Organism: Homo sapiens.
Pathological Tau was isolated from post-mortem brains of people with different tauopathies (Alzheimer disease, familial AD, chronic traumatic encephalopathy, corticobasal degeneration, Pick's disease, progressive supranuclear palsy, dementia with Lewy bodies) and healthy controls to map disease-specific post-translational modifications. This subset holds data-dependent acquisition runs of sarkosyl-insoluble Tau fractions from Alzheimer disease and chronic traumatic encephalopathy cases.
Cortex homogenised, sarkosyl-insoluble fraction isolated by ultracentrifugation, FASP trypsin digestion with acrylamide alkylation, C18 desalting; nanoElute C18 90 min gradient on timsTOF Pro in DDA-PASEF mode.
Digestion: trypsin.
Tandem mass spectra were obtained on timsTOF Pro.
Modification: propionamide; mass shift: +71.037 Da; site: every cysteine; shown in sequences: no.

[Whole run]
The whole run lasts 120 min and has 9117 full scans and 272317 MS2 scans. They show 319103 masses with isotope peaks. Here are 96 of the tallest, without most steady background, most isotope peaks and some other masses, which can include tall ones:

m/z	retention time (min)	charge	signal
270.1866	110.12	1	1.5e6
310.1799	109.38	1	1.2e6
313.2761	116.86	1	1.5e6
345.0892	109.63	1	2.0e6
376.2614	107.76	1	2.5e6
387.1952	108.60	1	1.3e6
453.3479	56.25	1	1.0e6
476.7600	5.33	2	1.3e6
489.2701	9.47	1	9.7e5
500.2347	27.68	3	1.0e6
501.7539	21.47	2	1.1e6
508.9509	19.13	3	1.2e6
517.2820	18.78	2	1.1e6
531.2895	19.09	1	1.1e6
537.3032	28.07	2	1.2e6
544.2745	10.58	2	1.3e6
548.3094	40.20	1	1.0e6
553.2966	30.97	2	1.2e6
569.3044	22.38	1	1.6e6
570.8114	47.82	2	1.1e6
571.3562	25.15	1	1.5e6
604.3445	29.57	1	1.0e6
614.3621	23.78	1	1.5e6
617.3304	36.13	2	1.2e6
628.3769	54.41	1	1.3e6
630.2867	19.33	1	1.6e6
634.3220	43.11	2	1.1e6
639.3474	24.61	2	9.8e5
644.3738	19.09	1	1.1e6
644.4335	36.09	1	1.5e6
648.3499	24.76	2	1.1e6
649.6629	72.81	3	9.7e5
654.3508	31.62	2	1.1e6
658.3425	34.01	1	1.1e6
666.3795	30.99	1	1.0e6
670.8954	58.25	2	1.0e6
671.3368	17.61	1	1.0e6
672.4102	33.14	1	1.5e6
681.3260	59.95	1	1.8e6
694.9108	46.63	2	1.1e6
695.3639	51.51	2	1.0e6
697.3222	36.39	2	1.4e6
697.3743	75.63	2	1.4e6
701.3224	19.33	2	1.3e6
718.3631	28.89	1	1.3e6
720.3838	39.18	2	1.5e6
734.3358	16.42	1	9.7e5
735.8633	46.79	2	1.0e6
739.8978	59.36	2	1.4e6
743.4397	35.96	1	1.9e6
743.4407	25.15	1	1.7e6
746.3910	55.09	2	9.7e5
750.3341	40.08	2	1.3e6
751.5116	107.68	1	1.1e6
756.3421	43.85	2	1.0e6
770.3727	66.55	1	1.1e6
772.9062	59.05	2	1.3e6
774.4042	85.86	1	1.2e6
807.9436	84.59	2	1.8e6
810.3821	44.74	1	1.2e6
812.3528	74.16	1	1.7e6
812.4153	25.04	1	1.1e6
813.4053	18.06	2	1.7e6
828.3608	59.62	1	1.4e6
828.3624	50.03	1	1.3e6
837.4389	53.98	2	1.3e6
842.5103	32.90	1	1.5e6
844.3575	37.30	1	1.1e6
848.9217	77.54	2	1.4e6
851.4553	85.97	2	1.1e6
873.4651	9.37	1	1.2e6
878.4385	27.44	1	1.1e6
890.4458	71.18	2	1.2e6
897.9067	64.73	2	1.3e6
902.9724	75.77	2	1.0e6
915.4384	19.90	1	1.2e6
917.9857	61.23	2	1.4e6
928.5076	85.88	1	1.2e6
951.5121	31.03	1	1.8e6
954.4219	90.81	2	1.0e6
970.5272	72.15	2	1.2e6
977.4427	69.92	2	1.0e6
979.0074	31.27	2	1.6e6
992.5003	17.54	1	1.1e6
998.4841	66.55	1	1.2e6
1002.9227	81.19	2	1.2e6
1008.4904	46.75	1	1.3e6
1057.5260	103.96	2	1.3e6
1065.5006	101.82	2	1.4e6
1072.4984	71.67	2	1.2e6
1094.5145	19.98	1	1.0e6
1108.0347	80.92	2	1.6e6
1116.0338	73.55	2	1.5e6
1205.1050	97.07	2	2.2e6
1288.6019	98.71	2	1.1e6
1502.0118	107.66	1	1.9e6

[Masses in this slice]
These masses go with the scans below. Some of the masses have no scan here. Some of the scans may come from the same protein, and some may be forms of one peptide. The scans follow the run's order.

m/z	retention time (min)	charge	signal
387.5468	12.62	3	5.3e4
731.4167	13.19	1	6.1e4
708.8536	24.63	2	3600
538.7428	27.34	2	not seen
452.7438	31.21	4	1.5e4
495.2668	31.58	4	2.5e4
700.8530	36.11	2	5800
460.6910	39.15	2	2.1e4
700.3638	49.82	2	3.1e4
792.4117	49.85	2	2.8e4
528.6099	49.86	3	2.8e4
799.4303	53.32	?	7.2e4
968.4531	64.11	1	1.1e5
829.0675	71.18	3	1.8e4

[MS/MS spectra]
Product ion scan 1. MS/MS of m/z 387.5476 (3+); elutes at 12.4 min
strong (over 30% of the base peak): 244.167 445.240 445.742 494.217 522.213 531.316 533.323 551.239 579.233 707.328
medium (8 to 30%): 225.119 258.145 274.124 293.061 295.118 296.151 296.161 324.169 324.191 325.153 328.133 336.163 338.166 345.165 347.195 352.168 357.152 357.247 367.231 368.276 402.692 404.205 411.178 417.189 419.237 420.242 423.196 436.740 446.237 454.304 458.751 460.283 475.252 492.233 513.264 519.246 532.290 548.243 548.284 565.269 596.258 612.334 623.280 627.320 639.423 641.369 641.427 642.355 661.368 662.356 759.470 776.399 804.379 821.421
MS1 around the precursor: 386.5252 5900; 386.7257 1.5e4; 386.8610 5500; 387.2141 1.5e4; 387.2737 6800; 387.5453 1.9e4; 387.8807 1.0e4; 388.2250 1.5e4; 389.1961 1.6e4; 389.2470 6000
Fragment assignments: 244.167 [y2 +PK] | 357.247 [y3 +L] | 454.304 [y4 +P] | 639.423 [y6 +GK] | 522.213 [b4] | 579.233 [b5 +G] | 707.328 [b6 +K] | 804.379 [b7 +P] | 402.692 [b7++] | 345.165 [b6-H2O++] | 357.152 [a3] | 494.217 [a4] | 551.239 [a5]
Sequence: ES[Dehydrated]WHGKPLPK
Assignment confidence: 45%
Runners-up: E[Dehydrated]SWHGKPLPK (confidence 35%); another sequence or form (confidence 20%)

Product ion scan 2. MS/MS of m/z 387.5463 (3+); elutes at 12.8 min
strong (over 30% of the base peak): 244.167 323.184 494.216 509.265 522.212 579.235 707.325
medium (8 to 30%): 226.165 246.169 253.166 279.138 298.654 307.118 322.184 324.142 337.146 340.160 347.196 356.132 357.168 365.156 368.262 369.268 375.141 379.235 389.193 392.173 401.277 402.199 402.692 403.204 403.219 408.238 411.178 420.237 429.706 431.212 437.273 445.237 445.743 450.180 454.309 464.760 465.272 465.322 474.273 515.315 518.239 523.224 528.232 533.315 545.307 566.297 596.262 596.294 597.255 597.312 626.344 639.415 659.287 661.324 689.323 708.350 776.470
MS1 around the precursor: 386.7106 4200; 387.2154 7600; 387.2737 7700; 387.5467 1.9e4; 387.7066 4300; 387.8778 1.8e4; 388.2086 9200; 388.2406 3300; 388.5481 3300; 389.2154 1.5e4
Fragment assignments: 244.167 [y2 +PK] | 454.309 [y4 +PL] | 639.415 [y6 +GK] | 776.470 [y7 +H] | 522.212 [b4] | 579.235 [b5 +G] | 707.325 [b6 +K] | 402.692 [b7++ +P] | 437.273 [y4-NH3] | 689.323 [b6-H2O] | 494.216 [a4] | 323.184 [int. HGK] | 420.237 [int. HGKP] | 509.265 [int. WHGK]
Sequence: ES[Dehydrated]WHGKPLPK
Assignment confidence: 50%
Runners-up: E[Dehydrated]SWHGKPLPK (confidence 35%)

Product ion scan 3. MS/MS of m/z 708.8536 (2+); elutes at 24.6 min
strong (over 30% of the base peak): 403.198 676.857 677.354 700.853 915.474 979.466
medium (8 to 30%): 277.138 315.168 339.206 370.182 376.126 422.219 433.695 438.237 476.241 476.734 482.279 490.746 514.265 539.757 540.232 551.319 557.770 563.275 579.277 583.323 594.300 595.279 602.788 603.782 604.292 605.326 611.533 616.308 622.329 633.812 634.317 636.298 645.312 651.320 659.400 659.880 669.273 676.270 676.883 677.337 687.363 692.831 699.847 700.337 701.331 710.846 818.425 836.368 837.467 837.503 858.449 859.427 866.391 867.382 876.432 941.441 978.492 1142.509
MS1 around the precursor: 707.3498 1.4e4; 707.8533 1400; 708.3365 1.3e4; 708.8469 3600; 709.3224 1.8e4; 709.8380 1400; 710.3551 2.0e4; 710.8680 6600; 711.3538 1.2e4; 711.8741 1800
Fragment assignments: 438.237 [y3 +YQK] | 551.319 [y4 +I] | 941.441 [y7 +QM[Oxidation]D] | 539.757 [y8++ +H] | 603.782 [y9++ +Q] | 339.206 [b3 +PLQ] | 866.391 [b7] | 433.695 [b7++] | 979.466 [b8 +I] | 1142.509 [b9 +Y] | 595.279 [y9-NH3++] | 651.320 [y10-H2O++] | 915.474 [b8-CH4SO] | 676.857 [parent-CH4SO++] | 699.847 [parent-H2O++] | 700.337 [parent-NH3++] | 677.354 [parent-CH4SO++ iso1]
Sequence: PLQHQM[Oxidation]DIYQK
Assignment confidence: 98%

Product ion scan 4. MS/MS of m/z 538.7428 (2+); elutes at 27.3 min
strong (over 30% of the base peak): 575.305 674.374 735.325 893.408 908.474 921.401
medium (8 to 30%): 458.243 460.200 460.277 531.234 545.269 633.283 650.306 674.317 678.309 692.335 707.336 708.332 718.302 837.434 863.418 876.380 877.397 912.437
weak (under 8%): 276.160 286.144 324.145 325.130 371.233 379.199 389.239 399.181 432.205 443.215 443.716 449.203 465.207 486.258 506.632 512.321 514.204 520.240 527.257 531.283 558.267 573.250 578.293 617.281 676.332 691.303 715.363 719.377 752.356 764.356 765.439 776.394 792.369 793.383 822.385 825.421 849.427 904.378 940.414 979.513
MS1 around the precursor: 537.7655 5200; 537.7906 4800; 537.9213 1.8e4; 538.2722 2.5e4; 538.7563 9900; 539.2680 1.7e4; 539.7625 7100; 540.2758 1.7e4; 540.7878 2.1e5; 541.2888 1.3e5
Fragment assignments: 399.181 [y3 +GWH] | 617.281 [y5 +AF] | 460.200 [b3 +RCE] | 531.234 [b4 +A] | 678.309 [b5 +F] | 735.325 [b6 +G] | 921.401 [b7 +W] | 324.145 [y2-H2O] | 514.204 [b4-NH3] | 718.302 [b6-NH3] | 904.378 [b7-NH3] | 432.205 [a3] | 650.306 [a5] | 893.408 [a7]
Sequence: RCEAFGWH
Assignment confidence: 95%

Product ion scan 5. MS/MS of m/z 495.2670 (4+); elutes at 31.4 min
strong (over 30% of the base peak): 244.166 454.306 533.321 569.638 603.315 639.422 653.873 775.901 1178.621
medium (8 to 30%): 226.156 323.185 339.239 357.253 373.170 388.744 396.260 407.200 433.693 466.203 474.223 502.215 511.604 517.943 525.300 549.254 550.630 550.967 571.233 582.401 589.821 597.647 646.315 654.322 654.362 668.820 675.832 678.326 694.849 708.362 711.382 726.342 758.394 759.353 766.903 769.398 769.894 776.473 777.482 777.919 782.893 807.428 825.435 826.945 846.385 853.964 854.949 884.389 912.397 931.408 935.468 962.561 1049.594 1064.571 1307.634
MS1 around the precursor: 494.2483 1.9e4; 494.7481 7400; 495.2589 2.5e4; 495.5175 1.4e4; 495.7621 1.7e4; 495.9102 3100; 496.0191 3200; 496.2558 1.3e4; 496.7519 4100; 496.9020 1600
Fragment assignments: 244.166 [y2 +PK] | 357.253 [y3 +L] | 454.306 [y4 +P] | 582.401 [y5 +K] | 639.422 [y6 +G] | 776.473 [y7 +H] | 388.744 [y7++] | 962.561 [y8 +W] | 1049.594 [y9 +S] | 525.300 [y9++] | 1178.621 [y10 +E] | 589.821 [y10++] | 653.873 [y11++ +K] | 711.382 [y12++ +D] | 775.901 [y13++ +E] | 825.435 [y14++ +V] | 550.630 [y14+++] | 569.638 [y15+++ +G] | 603.315 [y16+++ +T] | 226.156 [y2-H2O] | 339.239 [y3-H2O] | 766.903 [y13-H2O++] | 654.322 [b7-H2O] | 323.185 [int. HGK] | 373.170 [int. EDK] | 396.260 [int. GKPL] | 502.215 [int. EDKE] | 550.967 [y14+++ iso1]
Sequence: GITGVEDKESWHGKPLPK
Assignment confidence: 99%

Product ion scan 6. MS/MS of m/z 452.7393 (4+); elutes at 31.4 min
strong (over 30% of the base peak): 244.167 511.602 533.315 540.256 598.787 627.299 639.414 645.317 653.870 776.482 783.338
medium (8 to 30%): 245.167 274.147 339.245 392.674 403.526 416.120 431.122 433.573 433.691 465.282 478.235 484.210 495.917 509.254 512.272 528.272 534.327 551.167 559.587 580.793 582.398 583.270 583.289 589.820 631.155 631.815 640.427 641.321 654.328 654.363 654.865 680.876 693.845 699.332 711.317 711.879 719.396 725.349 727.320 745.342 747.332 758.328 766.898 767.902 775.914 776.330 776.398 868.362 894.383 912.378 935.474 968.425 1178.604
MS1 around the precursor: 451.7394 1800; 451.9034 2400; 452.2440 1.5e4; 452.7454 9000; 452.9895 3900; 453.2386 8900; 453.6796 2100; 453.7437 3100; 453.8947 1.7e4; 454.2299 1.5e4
Compared with scan 5, the neutral mass is about 170.11 Da lighter. The peaks in common include scan 5's y2, y5, y6, y7, y10++, y11++ and y13++.
Fragment assignments: 244.167 [y2 +PK] | 582.398 [y5 +KPL] | 639.414 [y6 +G] | 776.482 [y7 +H] | 589.820 [y10++ +ESW] | 653.870 [y11++ +K] | 775.914 [y13++ +ED] | 766.898 [y13-H2O++] | 484.210 [b5-H2O]
Sequence: TGVEDKESWHGKPLPK
Assignment confidence: 90%

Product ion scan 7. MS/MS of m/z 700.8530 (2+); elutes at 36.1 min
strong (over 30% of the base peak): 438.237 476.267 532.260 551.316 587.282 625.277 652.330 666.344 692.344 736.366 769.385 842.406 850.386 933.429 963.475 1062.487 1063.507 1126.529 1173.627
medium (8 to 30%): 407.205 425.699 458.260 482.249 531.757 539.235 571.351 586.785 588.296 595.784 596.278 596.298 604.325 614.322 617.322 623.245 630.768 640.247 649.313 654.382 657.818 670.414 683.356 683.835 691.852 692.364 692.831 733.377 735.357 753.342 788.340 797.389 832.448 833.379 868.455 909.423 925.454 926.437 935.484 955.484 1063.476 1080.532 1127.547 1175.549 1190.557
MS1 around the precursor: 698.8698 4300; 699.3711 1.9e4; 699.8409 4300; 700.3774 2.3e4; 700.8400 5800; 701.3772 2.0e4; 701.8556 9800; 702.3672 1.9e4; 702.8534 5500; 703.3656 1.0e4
Compared with scan 3, the neutral mass is about 16.00 Da lighter. Recurring here: that scan's y3 and y4. Moved by the same mass, divided by the ion's charge: that scan's b7 to 850.386, b7++ to 425.699, b8 to 963.475, b9 to 1126.529, y7 to 925.454.
Fragment assignments: 438.237 [y3 +YQK] | 551.316 [y4 +I] | 666.344 [y5 +D] | 797.389 [y6 +M] | 925.454 [y7 +Q] | 1062.487 [y8 +H] | 531.757 [y8++] | 1190.557 [y9 +Q] | 595.784 [y9++] | 652.330 [y10++ +L] | 476.267 [b4] | 604.325 [b5 +Q] | 735.357 [b6 +M] | 850.386 [b7 +D] | 425.699 [b7++] | 963.475 [b8 +I] | 482.249 [b8++] | 1126.529 [b9 +Y] | 649.313 [y5-NH3] | 586.785 [y9-H2O++] | 458.260 [b4-H2O] | 587.282 [b5-NH3] | 935.484 [a8] | 691.852 [parent-H2O++] | 692.344 [parent-NH3++]
Sequence: PLQHQMDIYQK
Assignment confidence: 99%

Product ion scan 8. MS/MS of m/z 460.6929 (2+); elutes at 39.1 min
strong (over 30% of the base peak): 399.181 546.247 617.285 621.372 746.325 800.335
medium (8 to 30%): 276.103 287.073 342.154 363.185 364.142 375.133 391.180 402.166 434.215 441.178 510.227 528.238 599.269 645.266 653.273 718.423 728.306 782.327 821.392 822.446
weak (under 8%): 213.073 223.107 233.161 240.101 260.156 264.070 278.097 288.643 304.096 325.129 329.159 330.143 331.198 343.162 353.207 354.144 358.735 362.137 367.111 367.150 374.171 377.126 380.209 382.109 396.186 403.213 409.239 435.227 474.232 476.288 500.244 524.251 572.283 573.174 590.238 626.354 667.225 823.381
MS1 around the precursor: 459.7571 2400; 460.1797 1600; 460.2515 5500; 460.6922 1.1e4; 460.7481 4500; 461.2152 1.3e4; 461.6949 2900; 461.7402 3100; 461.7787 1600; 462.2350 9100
Against scan 4, this peptide measures about 156.10 Da lighter. The peaks in common include that scan's y3 and y5. Shifted by that mass: scan 4's b3 to 304.096 (b2 here), b4 to 375.133 (b3 here).
Fragment assignments: 342.154 [y2 +WH] | 399.181 [y3 +G] | 546.247 [y4 +F] | 617.285 [y5 +A] | 746.325 [y6 +E] | 304.096 [b2 +CE] | 375.133 [b3 +A] | 528.238 [y4-H2O] | 728.306 [y6-H2O] | 276.103 [a2]
Sequence: CEAFGWH
Assignment confidence: 99%

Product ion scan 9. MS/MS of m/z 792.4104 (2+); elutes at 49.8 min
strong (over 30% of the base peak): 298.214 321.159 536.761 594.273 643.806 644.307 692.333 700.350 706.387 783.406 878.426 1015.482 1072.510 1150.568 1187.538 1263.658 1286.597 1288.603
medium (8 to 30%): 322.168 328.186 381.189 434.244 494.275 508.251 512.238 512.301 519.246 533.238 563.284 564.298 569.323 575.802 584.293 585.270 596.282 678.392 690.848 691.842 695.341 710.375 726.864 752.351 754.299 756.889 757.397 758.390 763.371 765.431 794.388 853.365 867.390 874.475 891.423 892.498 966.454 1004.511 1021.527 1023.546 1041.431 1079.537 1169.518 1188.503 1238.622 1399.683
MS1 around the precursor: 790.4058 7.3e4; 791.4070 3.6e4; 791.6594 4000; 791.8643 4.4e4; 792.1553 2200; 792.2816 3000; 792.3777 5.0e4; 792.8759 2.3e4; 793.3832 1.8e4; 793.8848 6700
Fragment assignments: 321.159 [y2 +CK] | 434.244 [y3 +L] | 563.284 [y4 +E] | 692.333 [y5 +E] | 878.426 [y7 +SV] | 1015.482 [y8 +H] | 508.251 [y8++] | 1072.510 [y9 +G] | 536.761 [y9++] | 1187.538 [y10 +D] | 594.273 [y10++] | 1286.597 [y11 +V] | 643.806 [y11++] | 1399.683 [y12 +I] | 700.350 [y12++] | 756.889 [y13++ +I] | 298.214 [b3 +AII] | 512.301 [b5 +VD] | 569.323 [b6 +G] | 706.387 [b7 +H] | 892.498 [b9 +SV] | 1021.527 [b10 +E] | 1150.568 [b11 +E] | 575.802 [b11++] | 1263.658 [b12 +L] | 1169.518 [y10-H2O] | 585.270 [y10-H2O++] | 691.842 [y12-NH3++] | 874.475 [b9-H2O] | 678.392 [a7] | 783.406 [parent-H2O++] | 328.186 [int. IVD] | 381.189 [int. GHSV] | 644.307 [y11++ iso1] | 757.397 [y13++ iso1]
Sequence: AIIVDGHSVEELCK
Assignment confidence: 99%

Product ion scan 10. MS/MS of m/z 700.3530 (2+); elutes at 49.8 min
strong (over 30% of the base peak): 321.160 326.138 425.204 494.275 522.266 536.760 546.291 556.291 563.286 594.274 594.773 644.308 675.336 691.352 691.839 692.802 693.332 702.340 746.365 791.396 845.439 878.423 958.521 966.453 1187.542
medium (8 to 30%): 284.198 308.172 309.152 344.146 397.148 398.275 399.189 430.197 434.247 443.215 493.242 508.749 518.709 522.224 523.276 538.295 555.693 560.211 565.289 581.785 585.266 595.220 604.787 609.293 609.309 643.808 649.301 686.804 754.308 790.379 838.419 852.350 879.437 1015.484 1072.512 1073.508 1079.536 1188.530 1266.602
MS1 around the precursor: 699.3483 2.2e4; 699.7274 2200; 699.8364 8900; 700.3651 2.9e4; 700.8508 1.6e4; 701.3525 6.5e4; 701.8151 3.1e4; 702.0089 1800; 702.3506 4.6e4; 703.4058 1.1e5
Compared with scan 9, the neutral mass is about 184.11 Da lighter. Recurring here: scan 9's y4, y7, y8, y9, y9++, y10, y10++ and y11++. Moved by the same mass: scan 9's b7 to 522.266 (b5 here), b11 to 966.453 (b9 here), b12 to 1079.536 (b10 here).
Fragment assignments: 321.160 [y2 +CK] | 434.247 [y3 +L] | 563.286 [y4 +E] | 791.396 [y6 +VE] | 878.423 [y7 +S] | 1015.484 [y8 +H] | 1072.512 [y9 +G] | 536.760 [y9++] | 1187.542 [y10 +D] | 594.274 [y10++] | 643.808 [y11++ +V] | 522.266 [b5] | 609.293 [b6 +S] | 966.453 [b9 +VEE] | 1079.536 [b10 +L] | 585.266 [y10-H2O++] | 494.275 [a5] | 691.352 [parent-H2O++] | 691.839 [parent-NH3++] | 397.148 [int. DGHS] | 594.773 [y10++ iso1] | 644.308 [y11++ iso1] | 1073.508 [y9 iso1]
Sequence: IVDGHSVEELCK
Assignment confidence: 99%

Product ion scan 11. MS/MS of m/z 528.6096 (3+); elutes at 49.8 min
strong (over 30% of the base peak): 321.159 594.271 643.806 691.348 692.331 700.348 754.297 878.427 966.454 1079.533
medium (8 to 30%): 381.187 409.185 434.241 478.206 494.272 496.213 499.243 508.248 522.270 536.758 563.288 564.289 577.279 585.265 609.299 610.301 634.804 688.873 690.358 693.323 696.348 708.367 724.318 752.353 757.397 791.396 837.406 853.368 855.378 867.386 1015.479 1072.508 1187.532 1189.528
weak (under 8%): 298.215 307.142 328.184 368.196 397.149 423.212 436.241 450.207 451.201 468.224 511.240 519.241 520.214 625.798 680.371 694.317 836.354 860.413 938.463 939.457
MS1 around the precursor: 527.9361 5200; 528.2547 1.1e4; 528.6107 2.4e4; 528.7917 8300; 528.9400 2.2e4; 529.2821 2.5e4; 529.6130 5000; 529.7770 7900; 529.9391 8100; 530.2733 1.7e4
The same neutral mass as scan 9, at another charge and at about the same time. Recurring here: that scan's y8, y8++, y9, y9++, y10, y10++, y11++ and y12++.
Fragment assignments: 321.159 [y2 +CK] | 434.241 [y3 +L] | 563.288 [y4 +E] | 692.331 [y5 +E] | 791.396 [y6 +V] | 878.427 [y7 +S] | 1015.479 [y8 +H] | 508.248 [y8++] | 1072.508 [y9 +G] | 536.758 [y9++] | 1187.532 [y10 +D] | 594.271 [y10++] | 643.806 [y11++ +V] | 700.348 [y12++ +I] | 298.215 [b3 +AII] | 860.413 [y7-H2O] | 499.243 [y8-H2O++] | 585.265 [y10-H2O++] | 634.804 [y11-H2O++] | 691.348 [y12-H2O++] | 328.184 [int. IVD] | 381.187 [int. GHSV] | 397.149 [int. DGHS] | 409.185 [int. VDGH]
Sequence: AIIVDGHSVEELCK
Assignment confidence: 99%

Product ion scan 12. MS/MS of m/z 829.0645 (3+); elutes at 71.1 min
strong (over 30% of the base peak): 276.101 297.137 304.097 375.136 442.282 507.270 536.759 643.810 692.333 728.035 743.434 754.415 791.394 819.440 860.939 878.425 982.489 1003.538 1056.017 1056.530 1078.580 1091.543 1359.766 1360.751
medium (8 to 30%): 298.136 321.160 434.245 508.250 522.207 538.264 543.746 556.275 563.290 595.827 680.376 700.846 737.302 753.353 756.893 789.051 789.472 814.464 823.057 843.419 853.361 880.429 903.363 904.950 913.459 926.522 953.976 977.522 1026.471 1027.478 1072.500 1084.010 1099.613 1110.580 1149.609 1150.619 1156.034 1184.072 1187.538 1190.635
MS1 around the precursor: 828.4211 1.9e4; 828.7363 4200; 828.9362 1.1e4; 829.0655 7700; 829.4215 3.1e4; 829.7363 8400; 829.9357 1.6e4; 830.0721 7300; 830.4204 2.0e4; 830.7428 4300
Compared with scan 11, the neutral mass is about 901.36 Da heavier. The peaks in common include that scan's y5, y6, y7, y8++, y9, y9++, y10 and y11++.
Fragment assignments: 321.160 [y2 +CK] | 434.245 [y3 +L] | 563.290 [y4 +E] | 692.333 [y5 +E] | 791.394 [y6 +V] | 878.425 [y7 +S] | 508.250 [y8++ +H] | 1072.500 [y9 +G] | 536.759 [y9++] | 1187.538 [y10 +D] | 643.810 [y11++ +V] | 756.893 [y13++ +II] | 860.939 [y15++ +HA] | 953.976 [y16++ +W] | 982.489 [y17++ +G] | 1056.017 [y18++ +F] | 1091.543 [y19++ +A] | 728.035 [y19+++] | 304.097 [b2 +CE] | 375.136 [b3 +A] | 522.207 [b4 +F] | 543.746 [b9++] | 1026.471 [b18++] | 276.101 [a2] | 823.057 [parent-H2O+++]
Sequence: CEAFGWHAIIVDGHSVEELCK
Assignment confidence: 99%

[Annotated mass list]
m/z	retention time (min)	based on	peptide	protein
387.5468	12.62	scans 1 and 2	ES[Dehydrated]WHGKPLPK (site uncertain)	TKT
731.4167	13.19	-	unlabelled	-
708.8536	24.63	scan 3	PLQHQM[Oxidation]DIYQK	TKT
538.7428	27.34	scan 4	RCEAFGWH	TKT
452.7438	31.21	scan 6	TGVEDKESWHGKPLPK	TKT
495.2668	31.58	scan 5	GITGVEDKESWHGKPLPK	TKT
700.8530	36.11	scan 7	PLQHQMDIYQK	TKT
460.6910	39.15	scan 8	CEAFGWH	TKT
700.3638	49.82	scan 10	IVDGHSVEELCK	TKT
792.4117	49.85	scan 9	AIIVDGHSVEELCK	TKT
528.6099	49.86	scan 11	AIIVDGHSVEELCK	TKT
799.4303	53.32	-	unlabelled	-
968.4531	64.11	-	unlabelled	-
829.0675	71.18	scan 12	CEAFGWHAIIVDGHSVEELCK	TKT

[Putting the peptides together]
- Scans 2, 3, 4, 5, 6, 7, 8, 9, 10, 11 and 12: 9 peptides of Transketolase (TKT, P29401). These scans cover residues 194-226 and 247-264 of its 623 residues. Scan 1 may belong here too.